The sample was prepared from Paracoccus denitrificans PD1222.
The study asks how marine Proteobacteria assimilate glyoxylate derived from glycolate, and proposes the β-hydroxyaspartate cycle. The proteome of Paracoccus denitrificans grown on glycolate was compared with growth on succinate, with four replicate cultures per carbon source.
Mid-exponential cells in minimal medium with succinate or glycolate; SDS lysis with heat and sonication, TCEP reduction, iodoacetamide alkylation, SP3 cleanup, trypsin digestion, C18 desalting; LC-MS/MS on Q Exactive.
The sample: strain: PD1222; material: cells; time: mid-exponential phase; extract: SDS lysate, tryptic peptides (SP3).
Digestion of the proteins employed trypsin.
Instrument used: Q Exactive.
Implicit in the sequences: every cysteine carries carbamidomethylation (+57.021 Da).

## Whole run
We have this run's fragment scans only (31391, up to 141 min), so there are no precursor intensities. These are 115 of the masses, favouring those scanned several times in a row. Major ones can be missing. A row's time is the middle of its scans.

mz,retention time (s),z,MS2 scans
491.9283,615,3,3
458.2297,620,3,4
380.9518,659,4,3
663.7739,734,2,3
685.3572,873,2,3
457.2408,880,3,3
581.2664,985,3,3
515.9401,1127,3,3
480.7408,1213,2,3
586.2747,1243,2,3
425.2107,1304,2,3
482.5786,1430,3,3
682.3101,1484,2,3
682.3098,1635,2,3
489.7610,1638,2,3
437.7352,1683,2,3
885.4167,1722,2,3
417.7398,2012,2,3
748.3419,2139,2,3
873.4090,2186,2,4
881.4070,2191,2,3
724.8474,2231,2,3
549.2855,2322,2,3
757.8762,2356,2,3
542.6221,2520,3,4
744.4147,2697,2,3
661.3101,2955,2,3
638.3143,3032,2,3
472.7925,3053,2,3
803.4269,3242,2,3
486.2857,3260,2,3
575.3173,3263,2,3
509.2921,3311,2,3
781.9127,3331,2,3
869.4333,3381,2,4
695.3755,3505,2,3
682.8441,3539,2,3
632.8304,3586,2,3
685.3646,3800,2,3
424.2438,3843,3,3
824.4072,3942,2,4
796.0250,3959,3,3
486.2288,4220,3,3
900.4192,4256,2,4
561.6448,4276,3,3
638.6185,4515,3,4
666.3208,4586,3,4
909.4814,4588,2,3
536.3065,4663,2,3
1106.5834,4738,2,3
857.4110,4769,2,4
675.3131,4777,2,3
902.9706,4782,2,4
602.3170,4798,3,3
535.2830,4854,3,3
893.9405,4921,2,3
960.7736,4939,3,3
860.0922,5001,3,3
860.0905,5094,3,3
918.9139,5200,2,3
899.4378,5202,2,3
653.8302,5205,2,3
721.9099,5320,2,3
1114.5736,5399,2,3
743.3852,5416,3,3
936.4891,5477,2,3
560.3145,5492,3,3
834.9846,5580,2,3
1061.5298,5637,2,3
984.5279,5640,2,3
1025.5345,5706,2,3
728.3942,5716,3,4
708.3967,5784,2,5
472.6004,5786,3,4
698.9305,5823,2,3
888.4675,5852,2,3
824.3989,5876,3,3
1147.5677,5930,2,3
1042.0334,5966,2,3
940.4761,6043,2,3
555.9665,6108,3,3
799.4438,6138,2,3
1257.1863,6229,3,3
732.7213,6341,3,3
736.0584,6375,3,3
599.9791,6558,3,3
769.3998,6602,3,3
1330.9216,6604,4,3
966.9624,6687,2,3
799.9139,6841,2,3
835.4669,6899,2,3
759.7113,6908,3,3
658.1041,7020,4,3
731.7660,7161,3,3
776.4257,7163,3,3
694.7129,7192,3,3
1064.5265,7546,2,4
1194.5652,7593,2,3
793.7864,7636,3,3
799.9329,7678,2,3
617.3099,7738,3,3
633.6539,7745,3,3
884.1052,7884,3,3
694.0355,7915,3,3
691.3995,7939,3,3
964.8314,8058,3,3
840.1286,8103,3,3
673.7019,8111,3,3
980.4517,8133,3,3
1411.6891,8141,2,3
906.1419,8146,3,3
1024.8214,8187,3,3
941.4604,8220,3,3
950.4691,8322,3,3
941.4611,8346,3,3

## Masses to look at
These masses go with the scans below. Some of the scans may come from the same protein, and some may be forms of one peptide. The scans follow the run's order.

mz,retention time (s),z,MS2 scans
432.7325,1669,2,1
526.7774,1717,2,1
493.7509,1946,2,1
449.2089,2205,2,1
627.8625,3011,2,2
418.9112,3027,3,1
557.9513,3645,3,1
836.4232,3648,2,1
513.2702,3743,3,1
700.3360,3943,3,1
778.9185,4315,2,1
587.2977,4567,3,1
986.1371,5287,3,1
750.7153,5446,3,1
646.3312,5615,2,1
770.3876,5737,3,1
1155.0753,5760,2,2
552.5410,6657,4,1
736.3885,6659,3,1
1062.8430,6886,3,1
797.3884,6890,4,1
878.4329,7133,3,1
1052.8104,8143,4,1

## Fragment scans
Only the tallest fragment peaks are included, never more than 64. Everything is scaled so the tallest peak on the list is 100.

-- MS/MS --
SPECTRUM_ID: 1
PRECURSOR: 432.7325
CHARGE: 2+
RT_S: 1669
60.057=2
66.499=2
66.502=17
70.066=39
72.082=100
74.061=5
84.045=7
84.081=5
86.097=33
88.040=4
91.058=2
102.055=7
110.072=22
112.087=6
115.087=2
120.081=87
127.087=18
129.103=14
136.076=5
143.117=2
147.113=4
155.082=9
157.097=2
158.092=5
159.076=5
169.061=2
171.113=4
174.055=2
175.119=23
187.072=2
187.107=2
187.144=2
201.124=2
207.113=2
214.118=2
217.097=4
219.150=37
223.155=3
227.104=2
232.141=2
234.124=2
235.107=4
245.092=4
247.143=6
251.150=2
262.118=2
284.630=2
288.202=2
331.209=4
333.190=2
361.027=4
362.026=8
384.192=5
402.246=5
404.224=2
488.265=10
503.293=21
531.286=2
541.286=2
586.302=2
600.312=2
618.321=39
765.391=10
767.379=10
Peak identities: 175.12 = y1 +R, 232.14 = y2 +G, 331.21 = y3 +V, 402.25 = y4 +A, 503.29 = y5 +T, 618.32 = y6 +D, 765.39 = y7 +F, 247.14 = b2 +VF, 158.09 = y1-NH3, 600.31 = y6-H2O, 219.15 = a2, 129.10 = internal VG-CO, 143.12 = internal AV-CO, 157.10 = internal VG, 171.11 = internal AV, 72.08 = immonium V, 74.06 = immonium T, 88.04 = immonium D, 112.09 = immonium R-NH3, 120.08 = immonium F
Ranking: {"VFDTAVGR": 0.99}
From: Nitrilase/cyanide hydratase and apolipoprotein N-acyltransferase (Pden_2130, A1B3X8)
Likely also present: GPEGGVAM(+15.99)LHPEHAGTR [z=4] - 155.08 = b2, 333.19 = y3, 404.22 = y4, 541.29 = y5, 767.38 = y7

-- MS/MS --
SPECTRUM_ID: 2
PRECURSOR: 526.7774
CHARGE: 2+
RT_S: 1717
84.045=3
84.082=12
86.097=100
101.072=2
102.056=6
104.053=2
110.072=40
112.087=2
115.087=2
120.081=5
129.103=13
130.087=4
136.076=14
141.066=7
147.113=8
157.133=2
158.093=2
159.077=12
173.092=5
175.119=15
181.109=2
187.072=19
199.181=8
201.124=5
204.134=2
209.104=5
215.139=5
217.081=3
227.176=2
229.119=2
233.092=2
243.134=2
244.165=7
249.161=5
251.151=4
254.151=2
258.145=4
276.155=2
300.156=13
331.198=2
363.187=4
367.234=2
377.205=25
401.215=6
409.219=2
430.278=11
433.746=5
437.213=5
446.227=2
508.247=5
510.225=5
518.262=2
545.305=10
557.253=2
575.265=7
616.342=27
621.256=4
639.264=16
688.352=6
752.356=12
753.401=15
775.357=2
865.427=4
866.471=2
Peak identities: 175.12 = y1 +R, 430.28 = y4 +LAA, 545.31 = y5 +D, 616.34 = y6 +A, 753.40 = y7 +H, 377.21 = y7^2, 433.75 = y8^2 +L, 187.07 = b2 +DA, 300.16 = b3 +L, 437.21 = b4 +H, 508.25 = b5 +A, 158.09 = y1-NH3, 159.08 = a2, 409.22 = a4, 518.26 = p-NH3^2, 181.11 = internal HA-CO, 201.12 = internal DL-CO, 209.10 = internal HA, 229.12 = internal DL, 251.15 = internal LH, 86.10 = immonium L/I, 110.07 = immonium H, 112.09 = immonium R-NH3
Ranking: {"DALHADLAAR": 0.99}
From: Nitrilase/cyanide hydratase and apolipoprotein N-acyltransferase (Pden_2130, A1B3X8)

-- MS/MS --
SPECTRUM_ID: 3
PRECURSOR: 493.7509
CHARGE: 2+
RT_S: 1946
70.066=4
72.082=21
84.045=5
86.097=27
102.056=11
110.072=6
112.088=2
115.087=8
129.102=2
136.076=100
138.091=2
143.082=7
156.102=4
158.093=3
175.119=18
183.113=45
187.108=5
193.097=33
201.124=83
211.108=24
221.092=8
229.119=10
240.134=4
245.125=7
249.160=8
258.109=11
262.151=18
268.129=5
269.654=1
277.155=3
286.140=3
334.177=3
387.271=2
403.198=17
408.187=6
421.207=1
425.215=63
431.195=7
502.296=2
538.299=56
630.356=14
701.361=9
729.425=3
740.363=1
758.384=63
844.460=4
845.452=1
Peak identities: 175.12 = y1 +R, 262.15 = y2 +S, 425.22 = y3 +Y, 538.30 = y4 +I, 269.65 = y4^2, 701.36 = y5 +Y, 758.38 = y6 +G, 229.12 = b2 +EV, 286.14 = b3 +G, 158.09 = y1-NH3, 245.13 = y2-NH3, 408.19 = y3-NH3, 211.11 = b2-H2O, 268.13 = b3-H2O, 431.20 = b4-H2O, 102.06 = a1, 201.12 = a2, 193.10 = internal GY-CO, 221.09 = internal GY, 249.16 = internal YI-CO, 277.16 = internal YI, 334.18 = internal GYI, 72.08 = immonium V, 84.05 = immonium E-H2O, 86.10 = immonium L/I, 112.09 = immonium R-NH3, 136.08 = immonium Y
Ranking: {"EVGYIYSR": 0.99}
From: O-acetylhomoserine sulfhydrolase (Pden_1933, A1B3D2)

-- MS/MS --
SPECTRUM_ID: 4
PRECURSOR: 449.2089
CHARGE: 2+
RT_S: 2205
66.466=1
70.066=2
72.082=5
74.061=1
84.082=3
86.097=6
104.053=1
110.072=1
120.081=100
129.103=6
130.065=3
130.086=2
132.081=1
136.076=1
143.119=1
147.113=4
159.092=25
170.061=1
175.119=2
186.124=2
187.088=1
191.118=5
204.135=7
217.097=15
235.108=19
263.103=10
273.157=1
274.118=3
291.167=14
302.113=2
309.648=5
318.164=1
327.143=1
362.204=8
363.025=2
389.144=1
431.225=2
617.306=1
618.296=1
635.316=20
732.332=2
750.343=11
Peak identities: 147.11 = y1 +K, 204.14 = y2 +G, 291.17 = y3 +S, 362.20 = y4 +A, 635.32 = y6 +WS, 318.16 = y6^2, 750.34 = y7 +D, 263.10 = b2 +FD, 129.10 = y1-H2O, 130.09 = y1-NH3, 186.12 = y2-H2O, 273.16 = y3-H2O, 431.23 = y5-H2O, 617.31 = y6-H2O, 309.65 = y6-NH3^2, 732.33 = y7-H2O, 235.11 = a2, 274.12 = internal WS, 302.11 = internal DW, 389.14 = internal DWS, 84.08 = immonium K-NH3, 120.08 = immonium F, 159.09 = immonium W
Ranking: {"FDWSASGK": 0.99}
From: O-acetylhomoserine sulfhydrolase (Pden_1933, A1B3D2)

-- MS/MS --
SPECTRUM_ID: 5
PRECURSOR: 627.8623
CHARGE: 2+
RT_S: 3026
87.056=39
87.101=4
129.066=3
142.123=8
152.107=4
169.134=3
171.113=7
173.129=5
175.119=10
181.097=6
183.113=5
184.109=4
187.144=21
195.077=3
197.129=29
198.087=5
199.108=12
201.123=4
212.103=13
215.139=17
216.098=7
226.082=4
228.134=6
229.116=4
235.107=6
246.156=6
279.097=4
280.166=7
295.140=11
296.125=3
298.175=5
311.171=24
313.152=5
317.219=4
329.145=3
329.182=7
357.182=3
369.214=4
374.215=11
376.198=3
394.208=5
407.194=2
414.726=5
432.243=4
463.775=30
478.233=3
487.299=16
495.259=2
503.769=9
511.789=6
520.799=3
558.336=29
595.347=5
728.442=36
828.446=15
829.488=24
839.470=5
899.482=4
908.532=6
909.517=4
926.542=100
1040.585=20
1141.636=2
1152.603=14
Peak identities: 175.12 = y1 +R, 246.16 = y2 +A, 374.22 = y3 +Q, 487.30 = y4 +L, 558.34 = y5 +A, 728.44 = y7 +VA, 829.49 = y8 +T, 926.54 = y9 +P, 463.78 = y9^2, 1040.59 = y10 +N, 520.80 = y10^2, 1141.64 = y11 +T, 215.14 = b2 +LT, 329.18 = b3 +N, 908.53 = y9-H2O, 909.52 = y9-NH3, 511.79 = y10-H2O^2, 197.13 = b2-H2O, 311.17 = b3-H2O, 187.14 = a2, 171.11 = internal VA, 173.13 = internal TV-CO, 181.10 = internal PT-H2O, 183.11 = internal TV-H2O, 184.11 = internal NP-CO, 198.09 = internal TN-H2O, 199.11 = internal PT, 201.12 = internal TV, 212.10 = internal NP, 216.10 = internal TN, 280.17 = internal PTV-H2O, 295.14 = internal TNP-H2O, 298.18 = internal PTV, 313.15 = internal TNP, 369.21 = internal PTVA, 87.06 = immonium N
Ranking: {"LTNPTVAALQAR": 0.99}
From: O-acetylhomoserine sulfhydrolase (Pden_1933, A1B3D2)

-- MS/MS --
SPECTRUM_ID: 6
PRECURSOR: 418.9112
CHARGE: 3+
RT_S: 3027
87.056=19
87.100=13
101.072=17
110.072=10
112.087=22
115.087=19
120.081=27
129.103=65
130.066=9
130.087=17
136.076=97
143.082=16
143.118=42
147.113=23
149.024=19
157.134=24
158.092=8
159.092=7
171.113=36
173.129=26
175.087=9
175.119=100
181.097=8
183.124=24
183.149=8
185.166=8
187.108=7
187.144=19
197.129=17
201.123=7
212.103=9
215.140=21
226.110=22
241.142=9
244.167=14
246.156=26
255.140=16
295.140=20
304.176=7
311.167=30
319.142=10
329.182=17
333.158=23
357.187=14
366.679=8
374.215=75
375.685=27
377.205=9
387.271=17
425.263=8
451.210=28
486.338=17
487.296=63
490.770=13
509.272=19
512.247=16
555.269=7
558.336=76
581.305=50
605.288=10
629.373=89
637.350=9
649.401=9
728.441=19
The same neutral mass as scan 5, at another charge and at about the same time. Shared peaks include that scan's b2, b3, y1, y2, y3, y4, y5 and y7.
Peak identities: 175.12 = y1 +R, 246.16 = y2 +A, 374.22 = y3 +Q, 487.30 = y4 +L, 558.34 = y5 +A, 629.37 = y6 +A, 728.44 = y7 +V, 215.14 = b2 +LT, 329.18 = b3 +N, 158.09 = y1-NH3, 357.19 = y3-NH3, 197.13 = b2-H2O, 509.27 = b5-H2O, 187.14 = a2, 87.06 = immonium N, 101.07 = immonium Q, 112.09 = immonium R-NH3
Ranking: {"LTNPTVAALQAR": 0.99}
From: O-acetylhomoserine sulfhydrolase (Pden_1933, A1B3D2)

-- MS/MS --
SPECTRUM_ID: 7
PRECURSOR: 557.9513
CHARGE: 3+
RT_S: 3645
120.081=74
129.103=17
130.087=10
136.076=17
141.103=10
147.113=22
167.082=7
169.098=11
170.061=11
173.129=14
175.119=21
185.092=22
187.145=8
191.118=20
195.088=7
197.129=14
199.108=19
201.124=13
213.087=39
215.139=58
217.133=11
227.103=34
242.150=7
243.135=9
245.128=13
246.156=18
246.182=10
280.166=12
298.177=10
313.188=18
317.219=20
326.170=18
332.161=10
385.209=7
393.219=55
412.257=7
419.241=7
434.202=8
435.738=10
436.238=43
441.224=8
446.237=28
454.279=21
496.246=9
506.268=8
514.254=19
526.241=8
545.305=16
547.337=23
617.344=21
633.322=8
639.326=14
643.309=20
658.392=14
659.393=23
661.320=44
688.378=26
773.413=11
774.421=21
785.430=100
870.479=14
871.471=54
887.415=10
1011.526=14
Peak identities: 147.11 = y1 +K, 317.22 = y3 +GL, 454.28 = y4 +H, 617.34 = y5 +Y, 688.38 = y6 +A, 785.43 = y7 +P, 393.22 = y7^2, 1011.53 = y9 +PE, 506.27 = y9^2, 245.13 = b2 +FP, 332.16 = b3 +S, 661.32 = b6 +LSE, 887.42 = b8 +PE, 129.10 = y1-H2O, 130.09 = y1-NH3, 643.31 = b6-H2O, 217.13 = a2, 633.32 = a6, 280.17 = internal PSL-H2O, 298.18 = internal PSL, 385.21 = internal PSLS, 514.25 = internal PSLSE, 526.24 = internal PAYHG, 639.33 = internal PAYHGL, 120.08 = immonium F, 136.08 = immonium Y
Ranking: {"FPSLSEPEPAYHGLK": 0.99}
From: O-acetylhomoserine sulfhydrolase (Pden_1933, A1B3D2)
Likely also present: EIPDLVAEAR [z=2] - 175.12 = y1, 243.14 = b2, 246.16 = y2, 446.24 = y4, 545.31 = y5, 658.39 = y6, 773.41 = y7

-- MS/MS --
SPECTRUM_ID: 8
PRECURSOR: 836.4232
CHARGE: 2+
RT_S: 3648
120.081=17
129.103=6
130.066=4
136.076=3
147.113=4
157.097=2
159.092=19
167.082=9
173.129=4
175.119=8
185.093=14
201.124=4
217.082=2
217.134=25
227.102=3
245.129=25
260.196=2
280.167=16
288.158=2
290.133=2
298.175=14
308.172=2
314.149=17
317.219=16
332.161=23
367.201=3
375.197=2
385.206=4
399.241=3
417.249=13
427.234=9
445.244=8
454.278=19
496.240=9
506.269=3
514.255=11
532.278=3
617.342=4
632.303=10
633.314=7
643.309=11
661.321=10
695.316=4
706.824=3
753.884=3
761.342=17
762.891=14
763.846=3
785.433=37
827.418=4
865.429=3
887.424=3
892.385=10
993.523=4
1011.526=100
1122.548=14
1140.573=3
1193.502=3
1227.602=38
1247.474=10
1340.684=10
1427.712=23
Same neutral mass as scan 7, at another charge and at about the same time. Recurring here: that scan's b8, y1, y3, y4, y5, y7, y9 and y9^2.
Peak identities: 147.11 = y1 +K, 260.20 = y2 +L, 317.22 = y3 +G, 454.28 = y4 +H, 617.34 = y5 +Y, 785.43 = y7 +PA, 1011.53 = y9 +PE, 506.27 = y9^2, 1140.57 = y10 +E, 1227.60 = y11 +S, 1340.68 = y12 +L, 1427.71 = y13 +S, 762.89 = y14^2 +P, 245.13 = b2 +FP, 332.16 = b3 +S, 445.24 = b4 +L, 532.28 = b5 +S, 661.32 = b6 +E, 887.42 = b8 +PE, 706.82 = b13^2, 129.10 = y1-H2O, 993.52 = y9-H2O, 1122.55 = y10-H2O, 753.88 = y14-H2O^2, 314.15 = b3-H2O, 427.23 = b4-H2O, 643.31 = b6-H2O, 217.13 = a2, 417.25 = a4, 827.42 = p-H2O^2, 157.10 = internal PS-CO, 167.08 = internal PS-H2O, 173.13 = internal SL-CO, 185.09 = internal PS, 201.12 = internal SL, 217.08 = internal SE, 227.10 = internal EP, 280.17 = internal PSL-H2O, 288.16 = internal SLS, 298.18 = internal PSL, 308.17 = internal HGL, 385.21 = internal PSLS, 514.26 = internal PSLSE, 695.32 = internal PEPAYH, 120.08 = immonium F, 136.08 = immonium Y
Ranking: {"FPSLSEPEPAYHGLK": 0.99}
From: O-acetylhomoserine sulfhydrolase (Pden_1933, A1B3D2)

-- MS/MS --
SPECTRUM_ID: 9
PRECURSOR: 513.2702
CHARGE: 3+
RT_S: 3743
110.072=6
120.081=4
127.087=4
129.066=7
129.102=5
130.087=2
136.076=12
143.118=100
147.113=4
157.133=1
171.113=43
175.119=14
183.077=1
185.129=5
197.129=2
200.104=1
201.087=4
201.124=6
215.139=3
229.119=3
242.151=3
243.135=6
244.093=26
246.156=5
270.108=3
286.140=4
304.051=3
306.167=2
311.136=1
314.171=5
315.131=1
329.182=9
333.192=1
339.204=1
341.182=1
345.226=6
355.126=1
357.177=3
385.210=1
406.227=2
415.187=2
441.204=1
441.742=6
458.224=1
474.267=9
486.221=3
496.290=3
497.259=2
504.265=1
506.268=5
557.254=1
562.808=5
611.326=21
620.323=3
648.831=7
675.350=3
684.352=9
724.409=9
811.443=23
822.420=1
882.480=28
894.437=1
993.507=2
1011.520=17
Peak identities: 175.12 = y1 +R, 246.16 = y2 +A, 345.23 = y3 +V, 474.27 = y4 +E, 611.33 = y5 +H, 306.17 = y5^2, 724.41 = y6 +L, 811.44 = y7 +S, 406.23 = y7^2, 882.48 = y8 +A, 441.74 = y8^2, 1011.52 = y9 +E, 506.27 = y9^2, 562.81 = y10^2 +L, 620.32 = y11^2 +D, 648.83 = y12^2 +G, 684.35 = y13^2 +A, 171.11 = b2 +AV, 242.15 = b3 +A, 993.51 = y9-H2O, 497.26 = y9-H2O^2, 675.35 = y13-H2O^2, 143.12 = a2, 129.07 = internal AG, 183.08 = internal EA-H2O, 201.09 = internal EA, 201.12 = internal SL, 215.14 = internal LE-CO, 229.12 = internal DL, 243.14 = internal LE, 244.09 = internal AGD, 286.14 = internal GDL, 314.17 = internal LEA, 357.18 = internal AGDL, 110.07 = immonium H
Ranking: {"AVAGDLEASLHEVAR": 0.99}
From: Nitrilase/cyanide hydratase and apolipoprotein N-acyltransferase (Pden_2130, A1B3X8)

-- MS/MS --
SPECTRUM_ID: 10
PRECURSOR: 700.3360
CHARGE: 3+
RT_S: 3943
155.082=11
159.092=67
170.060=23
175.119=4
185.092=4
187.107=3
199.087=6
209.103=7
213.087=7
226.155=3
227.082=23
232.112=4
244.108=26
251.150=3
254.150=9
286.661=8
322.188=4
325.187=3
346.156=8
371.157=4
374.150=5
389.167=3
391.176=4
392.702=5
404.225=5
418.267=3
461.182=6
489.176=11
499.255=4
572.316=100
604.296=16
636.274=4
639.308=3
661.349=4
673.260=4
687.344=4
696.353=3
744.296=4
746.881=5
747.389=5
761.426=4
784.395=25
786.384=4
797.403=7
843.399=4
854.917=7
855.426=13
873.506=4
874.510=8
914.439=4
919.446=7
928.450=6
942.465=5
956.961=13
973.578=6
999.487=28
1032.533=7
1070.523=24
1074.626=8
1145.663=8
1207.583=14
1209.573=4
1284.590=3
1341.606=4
Peak identities: 175.12 = y1 +R, 404.23 = y4 +TGA, 572.32 = y6 +PA, 286.66 = y6^2, 687.34 = y7 +D, 784.40 = y8 +P, 392.70 = y8^2, 855.43 = y9 +A, 942.47 = y10 +S, 999.49 = y11 +G, 1070.52 = y12 +A, 1207.58 = y13 +H, 604.30 = y13^2, 696.35 = y15^2 +AI, 746.88 = y16^2 +T, 797.40 = y17^2 +T, 854.92 = y18^2 +D, 928.45 = y19^2 +F, 956.96 = y20^2 +G, 244.11 = b2 +WG, 391.18 = b3 +F, 919.45 = y19-H2O^2, 185.09 = internal PD-CO, 209.10 = internal HA, 213.09 = internal PD, 251.15 = internal IH, 322.19 = internal AIH, 371.16 = internal SAPD, 389.17 = internal DTTA, 159.09 = immonium W, 747.39 = y16^2 isotope
Ranking: {"WGFDTTAIHAGSAPDPATGAR": 0.99}
From: O-acetylhomoserine sulfhydrolase (Pden_1933, A1B3D2)

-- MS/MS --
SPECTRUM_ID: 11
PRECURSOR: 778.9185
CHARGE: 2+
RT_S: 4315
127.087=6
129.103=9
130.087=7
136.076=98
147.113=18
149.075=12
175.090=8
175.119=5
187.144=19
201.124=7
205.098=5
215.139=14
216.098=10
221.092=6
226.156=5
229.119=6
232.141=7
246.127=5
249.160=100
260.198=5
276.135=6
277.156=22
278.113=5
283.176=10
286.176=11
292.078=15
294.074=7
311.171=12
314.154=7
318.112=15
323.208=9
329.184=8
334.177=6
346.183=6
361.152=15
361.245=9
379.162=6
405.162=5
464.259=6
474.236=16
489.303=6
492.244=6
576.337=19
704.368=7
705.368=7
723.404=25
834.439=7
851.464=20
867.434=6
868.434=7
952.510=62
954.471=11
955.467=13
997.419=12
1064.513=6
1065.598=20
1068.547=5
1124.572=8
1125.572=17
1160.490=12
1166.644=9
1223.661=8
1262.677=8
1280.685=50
Peak identities: 147.11 = y1 +K, 260.20 = y2 +I, 361.25 = y3 +T, 489.30 = y4 +Q, 576.34 = y5 +S, 723.40 = y6 +F, 851.46 = y7 +Q, 952.51 = y8 +T, 1065.60 = y9 +I, 1166.64 = y10 +T, 1223.66 = y11 +G, 1280.69 = y12 +G, 277.16 = b2 +LY, 334.18 = b3 +G, 492.24 = b5 +GT, 834.44 = b8 +ITQ, 1068.55 = b10 +FS, 129.10 = y1-H2O, 130.09 = y1-NH3, 1262.68 = y12-H2O, 474.24 = b5-H2O, 249.16 = a2, 187.14 = internal TI-CO, 215.14 = internal TI, 216.10 = internal SQ, 221.09 = internal YG, 276.14 = internal QF, 278.11 = internal YGG, 329.18 = internal GGTI, 379.16 = internal YGGT, 136.08 = immonium Y
Ranking: {"LYGGTITQFSQTIK": 0.99}
From: O-acetylhomoserine sulfhydrolase (Pden_1933, A1B3D2)

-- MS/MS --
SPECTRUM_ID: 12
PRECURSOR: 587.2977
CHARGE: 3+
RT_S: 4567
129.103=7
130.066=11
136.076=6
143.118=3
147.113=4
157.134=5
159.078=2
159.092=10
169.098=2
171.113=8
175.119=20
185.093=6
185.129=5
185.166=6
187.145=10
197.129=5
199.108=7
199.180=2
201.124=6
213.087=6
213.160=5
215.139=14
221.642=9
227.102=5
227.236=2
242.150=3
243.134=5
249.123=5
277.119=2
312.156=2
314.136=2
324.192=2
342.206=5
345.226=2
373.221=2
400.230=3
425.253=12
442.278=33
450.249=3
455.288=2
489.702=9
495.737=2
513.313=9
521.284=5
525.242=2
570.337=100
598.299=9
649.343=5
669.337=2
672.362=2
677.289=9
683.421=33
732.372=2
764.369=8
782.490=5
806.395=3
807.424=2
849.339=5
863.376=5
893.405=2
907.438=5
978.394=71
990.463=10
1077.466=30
Peak identities: 175.12 = y1 +R, 345.23 = y3 +GL, 442.28 = y4 +P, 221.64 = y4^2, 513.31 = y5 +A, 570.34 = y6 +G, 683.42 = y7 +I, 782.49 = y8 +V, 277.12 = b2 +FE, 677.29 = b5 +RED, 863.38 = b6 +W, 978.39 = b7 +D, 489.70 = b7^2, 1077.47 = b8 +V, 425.25 = y4-NH3, 249.12 = a2, 143.12 = internal IG-CO, 169.10 = internal AP, 171.11 = internal IG, 185.17 = internal VI-CO, 213.16 = internal VI, 242.15 = internal IGA, 159.09 = immonium W
Ranking: {"FEREDWDVIGAPGLR": 0.99}
From: Nitrilase/cyanide hydratase and apolipoprotein N-acyltransferase (Pden_2130, A1B3X8)

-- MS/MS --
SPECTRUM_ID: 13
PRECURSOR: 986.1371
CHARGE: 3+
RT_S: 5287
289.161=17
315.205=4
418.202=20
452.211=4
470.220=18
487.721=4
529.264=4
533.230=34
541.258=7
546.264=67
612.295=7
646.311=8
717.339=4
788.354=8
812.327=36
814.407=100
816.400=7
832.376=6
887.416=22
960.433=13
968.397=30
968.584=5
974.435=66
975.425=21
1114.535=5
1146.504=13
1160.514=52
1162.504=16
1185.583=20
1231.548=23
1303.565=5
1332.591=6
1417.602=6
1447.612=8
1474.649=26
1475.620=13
Peak identities: 289.16 = y2 +NR, 418.20 = y3 +E, 533.23 = y4 +D, 646.31 = y5 +I, 717.34 = y6 +A, 814.41 = y7 +P, 974.44 = y8 +C, 487.72 = y8^2, 1160.51 = y9 +W, 1231.55 = y10 +A, 1417.60 = y12 +DA, 1474.65 = y13 +G, 529.26 = b5, 788.35 = b7 +CV, 887.42 = b8 +V, 1114.54 = b10 +VQ, 1185.58 = b11 +A, 470.22 = internal PTVGD, 541.26 = internal PTVGDA
Ranking: {"ALESQCVVVQAPTVGDAAWCPAIDENR": 0.99}
From: Nitrilase/cyanide hydratase and apolipoprotein N-acyltransferase (Pden_2130, A1B3X8)

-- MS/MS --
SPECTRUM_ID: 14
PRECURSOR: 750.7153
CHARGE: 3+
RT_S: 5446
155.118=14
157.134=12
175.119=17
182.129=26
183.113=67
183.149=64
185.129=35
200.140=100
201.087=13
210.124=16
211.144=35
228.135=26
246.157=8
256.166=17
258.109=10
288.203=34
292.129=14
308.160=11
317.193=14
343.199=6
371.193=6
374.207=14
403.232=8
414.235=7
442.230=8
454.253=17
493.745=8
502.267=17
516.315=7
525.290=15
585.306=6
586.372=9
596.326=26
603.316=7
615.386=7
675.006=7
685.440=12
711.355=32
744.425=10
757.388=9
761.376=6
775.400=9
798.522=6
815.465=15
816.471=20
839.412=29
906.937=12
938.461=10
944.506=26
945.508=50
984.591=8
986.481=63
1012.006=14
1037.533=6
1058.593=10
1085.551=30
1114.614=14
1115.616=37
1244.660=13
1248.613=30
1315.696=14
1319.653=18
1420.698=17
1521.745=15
Peak identities: 175.12 = y1 +R, 246.16 = y2 +A, 317.19 = y3 +A, 454.25 = y4 +H, 525.29 = y5 +A, 596.33 = y6 +A, 711.36 = y7 +D, 839.41 = y8 +Q, 986.48 = y9 +F, 493.75 = y9^2, 1085.55 = y10 +V, 1248.61 = y11 +Y, 1319.65 = y12 +A, 1420.70 = y13 +T, 1521.75 = y14 +T, 761.38 = y14^2, 906.94 = y16^2 +YQ, 1012.01 = y18^2 +PI, 675.01 = y18^3, 228.14 = b2 +QV, 210.12 = b2-H2O, 308.16 = b3-NH3, 200.14 = a2, 183.15 = internal PI-CO, 211.14 = internal PI, 258.11 = internal DAA, 292.13 = internal YQ, 374.21 = internal PIY, 502.27 = internal PIYQ, 603.32 = internal PIYQT
Ranking: {"QVPIYQTTAYVFQDAAHAAR": 0.99}
From: O-acetylhomoserine sulfhydrolase (Pden_1933, A1B3D2)
Likely also present: LAAEGIEAEVIDLR [z=2] - 185.13 = b2, 256.17 = b3, 288.20 = y2, 403.23 = y3, 442.23 = b5, 516.32 = y4, 615.39 = y5, 744.43 = y6, 815.47 = y7, 944.51 = y8, 1114.61 = y10

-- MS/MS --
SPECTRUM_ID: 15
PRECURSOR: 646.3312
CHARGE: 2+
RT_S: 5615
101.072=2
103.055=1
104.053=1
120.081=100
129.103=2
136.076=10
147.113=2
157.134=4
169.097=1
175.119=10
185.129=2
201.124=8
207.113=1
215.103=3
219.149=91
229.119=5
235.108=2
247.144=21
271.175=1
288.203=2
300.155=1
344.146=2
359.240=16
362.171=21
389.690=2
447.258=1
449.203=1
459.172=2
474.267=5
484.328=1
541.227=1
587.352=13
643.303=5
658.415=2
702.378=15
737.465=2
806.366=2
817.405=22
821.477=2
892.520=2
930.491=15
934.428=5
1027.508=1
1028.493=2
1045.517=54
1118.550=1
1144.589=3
Peak identities: 175.12 = y1 +R, 288.20 = y2 +L, 359.24 = y3 +A, 474.27 = y4 +D, 587.35 = y5 +L, 702.38 = y6 +D, 817.41 = y7 +D, 930.49 = y8 +L, 1045.52 = y9 +D, 1144.59 = y10 +V, 247.14 = b2 +FV, 362.17 = b3 +D, 271.18 = y2-NH3, 1027.51 = y9-H2O, 1028.49 = y9-NH3, 219.15 = a2, 157.13 = internal AL-CO, 185.13 = internal AL, 201.12 = internal DL-CO, 215.10 = internal VD, 229.12 = internal DL, 300.16 = internal LDA, 344.15 = internal DLD, 459.17 = internal DLDD, 120.08 = immonium F
Ranking: {"FVDLDDLDALR": 0.99}
From: O-acetylhomoserine sulfhydrolase (Pden_1933, A1B3D2)
Likely also present: LREEDYQLAYAVDILK [z=3] - 147.11 = y1, 643.30 = b5, 658.42 = y6, 806.37 = b6, 821.48 = y7, 892.52 = y8, 934.43 = b7, 1118.55 = b9

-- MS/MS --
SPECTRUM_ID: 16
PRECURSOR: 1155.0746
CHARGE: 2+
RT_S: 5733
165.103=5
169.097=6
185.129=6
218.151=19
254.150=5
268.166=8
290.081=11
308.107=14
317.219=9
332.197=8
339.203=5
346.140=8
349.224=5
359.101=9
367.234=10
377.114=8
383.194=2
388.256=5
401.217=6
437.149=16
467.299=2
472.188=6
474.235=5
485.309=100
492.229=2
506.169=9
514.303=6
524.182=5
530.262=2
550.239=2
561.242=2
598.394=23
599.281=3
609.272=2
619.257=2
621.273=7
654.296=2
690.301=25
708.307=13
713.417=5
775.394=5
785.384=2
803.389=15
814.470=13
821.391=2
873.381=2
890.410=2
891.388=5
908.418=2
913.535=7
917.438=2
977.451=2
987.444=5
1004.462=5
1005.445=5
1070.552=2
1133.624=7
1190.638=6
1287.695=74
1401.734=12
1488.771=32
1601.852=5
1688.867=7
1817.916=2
Peak identities: 218.15 = y2 +AK, 317.22 = y3 +V, 388.26 = y4 +A, 485.31 = y5 +P, 598.39 = y6 +I, 713.42 = y7 +D, 814.47 = y8 +T, 913.54 = y9 +V, 1133.62 = y11 +GY, 1190.64 = y12 +G, 1287.70 = y13 +P, 1401.73 = y14 +N, 1488.77 = y15 +S, 1601.85 = y16 +I, 1688.87 = y17 +S, 1817.92 = y18 +E, 185.13 = b2 +AI, 332.20 = b3 +F, 492.23 = b4 +C, 621.27 = b5 +E, 708.31 = b6 +S, 821.39 = b7 +I, 908.42 = b8 +S, 690.30 = b6-H2O, 890.41 = b8-H2O, 1004.46 = b9-H2O, 1005.45 = b9-NH3, 169.10 = internal PA, 268.17 = internal PAV, 290.08 = internal CE, 308.11 = internal FC, 339.20 = internal PAVA, 359.10 = internal CES-H2O, 377.11 = internal CES, 437.15 = internal FCE, 474.24 = internal PGGYV, 524.18 = internal FCES
Ranking: {"AIFCESISNPGGYVTDIPAVAK": 0.99}
From: O-acetylhomoserine sulfhydrolase (Pden_1933, A1B3D2)

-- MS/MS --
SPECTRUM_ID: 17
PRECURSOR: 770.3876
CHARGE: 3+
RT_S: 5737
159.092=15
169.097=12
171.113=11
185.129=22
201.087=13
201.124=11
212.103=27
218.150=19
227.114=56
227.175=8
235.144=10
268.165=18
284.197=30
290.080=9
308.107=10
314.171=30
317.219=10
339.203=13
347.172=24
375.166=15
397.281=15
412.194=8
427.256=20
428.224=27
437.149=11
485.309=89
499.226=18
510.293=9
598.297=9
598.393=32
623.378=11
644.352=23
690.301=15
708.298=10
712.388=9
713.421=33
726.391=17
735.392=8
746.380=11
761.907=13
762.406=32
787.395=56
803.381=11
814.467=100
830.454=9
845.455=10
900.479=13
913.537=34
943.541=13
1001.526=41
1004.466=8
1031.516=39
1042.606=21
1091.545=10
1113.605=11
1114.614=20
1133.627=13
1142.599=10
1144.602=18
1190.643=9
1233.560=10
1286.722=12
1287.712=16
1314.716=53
The same neutral mass as scan 16, at another charge and at about the same time. Shared peaks include scan 16's y3, y5, y6, y7, y8, y9, y11 and y12.
Peak identities: 218.15 = y2 +AK, 317.22 = y3 +V, 485.31 = y5 +PA, 598.39 = y6 +I, 713.42 = y7 +D, 814.47 = y8 +T, 913.54 = y9 +V, 1133.63 = y11 +GY, 1190.64 = y12 +G, 644.35 = y13^2 +P, 185.13 = b2 +AI, 708.30 = b6, 1233.56 = b12, 201.12 = y2-NH3, 803.38 = b7-H2O, 212.10 = internal PGG, 268.17 = internal PAV, 339.20 = internal PAVA, 375.17 = internal PGGY, 437.15 = internal FCE
Ranking: {"AIFCESISNPGGYVTDIPAVAK": 0.99}
From: O-acetylhomoserine sulfhydrolase (Pden_1933, A1B3D2)

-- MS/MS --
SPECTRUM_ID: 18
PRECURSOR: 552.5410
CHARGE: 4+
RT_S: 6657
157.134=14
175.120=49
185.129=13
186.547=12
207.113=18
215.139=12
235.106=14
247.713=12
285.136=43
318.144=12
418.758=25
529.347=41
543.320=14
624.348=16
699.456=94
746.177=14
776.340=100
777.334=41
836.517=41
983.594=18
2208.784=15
Peak identities: 175.12 = y1 +R, 529.35 = y5, 699.46 = y7 +GI, 836.52 = y8 +H, 418.76 = y8^2, 983.59 = y9 +F, 624.35 = y11^2 +YT, 285.14 = b2 +FH, 776.34 = b7, 157.13 = internal AL-CO, 185.13 = internal AL, 207.11 = internal AY-CO, 235.11 = internal AY
Ranking: {"FHDTFGALAYTFHGIAIGLR": 0.90}
From: O-acetylhomoserine sulfhydrolase (Pden_1933, A1B3D2)

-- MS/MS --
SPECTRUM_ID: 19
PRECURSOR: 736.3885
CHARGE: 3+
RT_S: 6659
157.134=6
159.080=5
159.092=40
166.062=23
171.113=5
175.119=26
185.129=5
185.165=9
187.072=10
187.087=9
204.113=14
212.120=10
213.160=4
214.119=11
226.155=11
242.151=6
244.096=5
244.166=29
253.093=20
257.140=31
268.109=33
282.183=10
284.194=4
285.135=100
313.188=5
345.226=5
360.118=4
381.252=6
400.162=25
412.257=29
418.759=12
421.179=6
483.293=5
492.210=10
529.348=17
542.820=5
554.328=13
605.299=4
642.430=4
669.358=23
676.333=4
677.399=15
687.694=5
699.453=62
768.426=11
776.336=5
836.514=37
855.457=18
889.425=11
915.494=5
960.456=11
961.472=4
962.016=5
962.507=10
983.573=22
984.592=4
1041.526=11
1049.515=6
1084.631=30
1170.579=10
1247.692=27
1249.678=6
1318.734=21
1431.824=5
The same neutral mass as scan 18, at another charge and at about the same time. Shared peaks include scan 18's b2, b7, y1, y5, y7, y8, y8^2 and y9.
Peak identities: 175.12 = y1 +R, 345.23 = y3 +GL, 529.35 = y5 +AI, 642.43 = y6 +I, 699.45 = y7 +G, 836.51 = y8 +H, 418.76 = y8^2, 983.57 = y9 +F, 1084.63 = y10 +T, 542.82 = y10^2, 1247.69 = y11 +Y, 1318.73 = y12 +A, 1431.82 = y13 +L, 962.02 = y18^2, 285.14 = b2 +FH, 400.16 = b3 +D, 776.34 = b7, 889.43 = b8 +L, 960.46 = b9 +A, 257.14 = a2, 157.13 = internal AL-CO, 171.11 = internal GI, 185.13 = internal AL, 242.15 = internal GAL, 253.09 = internal HD, 313.19 = internal GALA
Ranking: {"FHDTFGALAYTFHGIAIGLR": 0.99}
From: O-acetylhomoserine sulfhydrolase (Pden_1933, A1B3D2)

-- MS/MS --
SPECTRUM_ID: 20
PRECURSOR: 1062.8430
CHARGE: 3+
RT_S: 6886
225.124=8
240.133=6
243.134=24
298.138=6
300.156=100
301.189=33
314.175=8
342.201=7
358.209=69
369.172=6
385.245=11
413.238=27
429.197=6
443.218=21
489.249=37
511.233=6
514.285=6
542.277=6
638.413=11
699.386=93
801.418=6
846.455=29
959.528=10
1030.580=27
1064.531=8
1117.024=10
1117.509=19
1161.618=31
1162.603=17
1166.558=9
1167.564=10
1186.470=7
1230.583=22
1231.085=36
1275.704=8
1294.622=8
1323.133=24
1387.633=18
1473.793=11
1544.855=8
Peak identities: 301.19 = y3 +PGK, 358.21 = y4 +G, 489.25 = y5 +M, 699.39 = y7 +PL, 846.46 = y8 +F, 959.53 = y9 +L, 1030.58 = y10 +A, 1161.62 = y11 +M, 1473.79 = y14 +AQI, 1544.86 = y15 +A, 1117.02 = y21^2, 1166.56 = y22^2 +V, 1230.58 = y24^2 +GA, 1294.62 = y26^2 +GA, 1323.13 = y27^2 +G, 1387.63 = y28^2 +E, 300.16 = b3 +VAE, 413.24 = b4 +L, 542.28 = b5 +E, 385.25 = a4, 514.29 = a5, 225.12 = internal EL-H2O, 243.13 = internal EL, 429.20 = internal ELEG, 1231.09 = y24^2 isotope
Ranking: {"VAELEGGAGAVCCSSGHAAQIMALFPLMGPGK": 0.60, "IADLEGGAGAVCCSSGHAAQIMALFPLMGPGK": 0.30}
Different peptides fit this precursor.

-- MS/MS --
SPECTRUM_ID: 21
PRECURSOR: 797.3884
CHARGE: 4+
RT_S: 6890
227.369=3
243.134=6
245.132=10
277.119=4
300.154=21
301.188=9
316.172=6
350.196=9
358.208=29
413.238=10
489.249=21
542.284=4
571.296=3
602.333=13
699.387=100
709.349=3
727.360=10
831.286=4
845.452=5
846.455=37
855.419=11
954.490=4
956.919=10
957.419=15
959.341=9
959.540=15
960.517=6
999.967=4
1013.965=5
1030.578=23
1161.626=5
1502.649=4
Peak identities: 301.19 = y3 +PGK, 358.21 = y4 +G, 489.25 = y5 +M, 245.13 = y5^2, 602.33 = y6 +L, 699.39 = y7 +P, 350.20 = y7^2, 846.46 = y8 +F, 959.54 = y9 +L, 1030.58 = y10 +A, 1161.63 = y11 +M, 300.15 = b3 +VAE, 413.24 = b4 +L, 542.28 = b5 +E, 727.36 = b8 +GGA, 855.42 = b10 +GA, 954.49 = b11 +V, 956.92 = b20^2, 709.35 = b8-H2O, 243.13 = internal EL, 316.17 = internal IMA, 957.42 = b20^2 isotope
Ranking: {"VAELEGGAGAVCCSSGHAAQIMALFPLMGPGK": 0.60, "IADLEGGAGAVCCSSGHAAQIMALFPLMGPGK": 0.30}
Different peptides fit this precursor.

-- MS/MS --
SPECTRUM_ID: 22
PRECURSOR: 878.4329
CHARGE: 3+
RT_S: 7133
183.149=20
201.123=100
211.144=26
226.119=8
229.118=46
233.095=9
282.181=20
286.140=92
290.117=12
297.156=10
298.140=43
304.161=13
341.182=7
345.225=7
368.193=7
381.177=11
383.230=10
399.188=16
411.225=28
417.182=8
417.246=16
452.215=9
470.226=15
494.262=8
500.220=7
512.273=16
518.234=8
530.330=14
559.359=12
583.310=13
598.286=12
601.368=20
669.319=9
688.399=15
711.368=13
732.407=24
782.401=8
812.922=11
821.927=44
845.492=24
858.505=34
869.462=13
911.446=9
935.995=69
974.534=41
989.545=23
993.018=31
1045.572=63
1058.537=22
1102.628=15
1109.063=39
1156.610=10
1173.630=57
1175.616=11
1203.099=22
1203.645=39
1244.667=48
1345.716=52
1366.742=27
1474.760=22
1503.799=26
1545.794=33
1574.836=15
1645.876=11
Peak identities: 345.23 = y3 +GLR, 559.36 = y5 +TL, 688.40 = y6 +E, 858.51 = y8 +GI, 989.55 = y9 +M, 1102.63 = y10 +L, 1366.74 = y12 +YT, 1503.80 = y13 +H, 1574.84 = y14 +A, 1645.88 = y15 +A, 936.00 = y17^2 +PQ, 993.02 = y18^2 +N, 1058.54 = y19^2 +M, 1109.06 = y20^2 +T, 1203.10 = y22^2 +GM, 229.12 = b2 +DL, 286.14 = b3 +G, 417.18 = b4 +M, 500.22 = b5-H2O, 201.12 = a2, 226.12 = internal PQ, 233.10 = internal MT, 290.12 = internal GMT, 297.16 = internal PQA, 368.19 = internal PQAA
Ranking: {"DLGMTMNPQAAHYTLMGIETLGLR": 0.99}
From: O-acetylhomoserine sulfhydrolase (Pden_1933, A1B3D2)
Likely also present: LPAETAQAELMALIER [z=2] - 211.14 = b2, 282.18 = b3, 304.16 = y2, 411.23 = b4, 417.25 = y3, 512.27 = b5, 530.33 = y4, 583.31 = b6, 601.37 = y5, 711.37 = b7, 732.41 = y6, 782.40 = b8, 845.49 = y7, 911.45 = b9, 974.53 = y8, 1045.57 = y9, 1173.63 = y10, 1244.67 = y11, 1345.72 = y12, 1474.76 = y13, 1545.79 = y14

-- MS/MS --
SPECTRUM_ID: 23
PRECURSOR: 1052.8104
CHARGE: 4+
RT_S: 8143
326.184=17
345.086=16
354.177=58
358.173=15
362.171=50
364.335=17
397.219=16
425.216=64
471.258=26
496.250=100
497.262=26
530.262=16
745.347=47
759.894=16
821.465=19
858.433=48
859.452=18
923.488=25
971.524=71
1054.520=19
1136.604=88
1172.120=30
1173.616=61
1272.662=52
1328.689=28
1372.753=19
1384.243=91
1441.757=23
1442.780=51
Peak identities: 471.26 = y13^3, 1272.66 = b25^2
Ranking: {"DALHADLAARHGLHILAASGPHFDGPRPVNRAVLFGPEGR": 0.35}
From: Nitrilase/cyanide hydratase and apolipoprotein N-acyltransferase (Pden_2130, A1B3X8), if the peptide is right

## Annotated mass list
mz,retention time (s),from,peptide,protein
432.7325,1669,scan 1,VFDTAVGR,Nitrilase/cyanide hydratase and apolipoprotein N-acyltransferase (A1B3X8)
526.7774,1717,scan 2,DALHADLAAR,Nitrilase/cyanide hydratase and apolipoprotein N-acyltransferase (A1B3X8)
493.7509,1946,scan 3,EVGYIYSR,O-acetylhomoserine sulfhydrolase (A1B3D2)
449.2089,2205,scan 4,FDWSASGK,O-acetylhomoserine sulfhydrolase (A1B3D2)
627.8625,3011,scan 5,LTNPTVAALQAR,O-acetylhomoserine sulfhydrolase (A1B3D2)
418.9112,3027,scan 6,LTNPTVAALQAR,O-acetylhomoserine sulfhydrolase (A1B3D2)
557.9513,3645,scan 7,FPSLSEPEPAYHGLK,O-acetylhomoserine sulfhydrolase (A1B3D2)
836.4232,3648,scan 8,FPSLSEPEPAYHGLK,O-acetylhomoserine sulfhydrolase (A1B3D2)
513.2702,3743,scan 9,AVAGDLEASLHEVAR,Nitrilase/cyanide hydratase and apolipoprotein N-acyltransferase (A1B3X8)
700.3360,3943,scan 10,WGFDTTAIHAGSAPDPATGAR,O-acetylhomoserine sulfhydrolase (A1B3D2)
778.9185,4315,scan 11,LYGGTITQFSQTIK,O-acetylhomoserine sulfhydrolase (A1B3D2)
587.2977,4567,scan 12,FEREDWDVIGAPGLR,Nitrilase/cyanide hydratase and apolipoprotein N-acyltransferase (A1B3X8)
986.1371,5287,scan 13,ALESQCVVVQAPTVGDAAWCPAIDENR,Nitrilase/cyanide hydratase and apolipoprotein N-acyltransferase (A1B3X8)
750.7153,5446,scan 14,QVPIYQTTAYVFQDAAHAAR,O-acetylhomoserine sulfhydrolase (A1B3D2)
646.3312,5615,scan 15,FVDLDDLDALR,O-acetylhomoserine sulfhydrolase (A1B3D2)
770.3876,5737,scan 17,AIFCESISNPGGYVTDIPAVAK,O-acetylhomoserine sulfhydrolase (A1B3D2)
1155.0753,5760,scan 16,AIFCESISNPGGYVTDIPAVAK,O-acetylhomoserine sulfhydrolase (A1B3D2)
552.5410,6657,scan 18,FHDTFGALAYTFHGIAIGLR,O-acetylhomoserine sulfhydrolase (A1B3D2)
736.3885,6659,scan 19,FHDTFGALAYTFHGIAIGLR,O-acetylhomoserine sulfhydrolase (A1B3D2)
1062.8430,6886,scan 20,VAELEGGAGAVCCSSGHAAQIMALFPLMGPGK (uncertain),-
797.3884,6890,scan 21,VAELEGGAGAVCCSSGHAAQIMALFPLMGPGK (uncertain),-
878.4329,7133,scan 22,DLGMTMNPQAAHYTLMGIETLGLR,O-acetylhomoserine sulfhydrolase (A1B3D2)
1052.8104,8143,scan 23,DALHADLAARHGLHILAASGPHFDGPRPVNRAVLFGPEGR (only a guess),"Nitrilase/cyanide hydratase and apolipoprotein N-acyltransferase (A1B3X8), if the peptide is right"

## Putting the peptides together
- Scans 1, 2, 9, 12 and 13: 5 peptides of Nitrilase/cyanide hydratase and apolipoprotein N-acyltransferase (Pden_2130, A1B3X8). These scans cover residues 53-67, 73-82, 124-146 and 195-221 of its 285 residues. Scan 23 may belong here too.
- Scans 3, 4, 5, 6, 7, 8, 10, 11, 14, 15, 16, 17, 18, 19 and 22: 11 peptides of O-acetylhomoserine sulfhydrolase (Pden_1933, A1B3D2). These scans cover residues 5-45, 51-70, 110-123, 131-141, 150-171 and 227-293 of its 428 residues.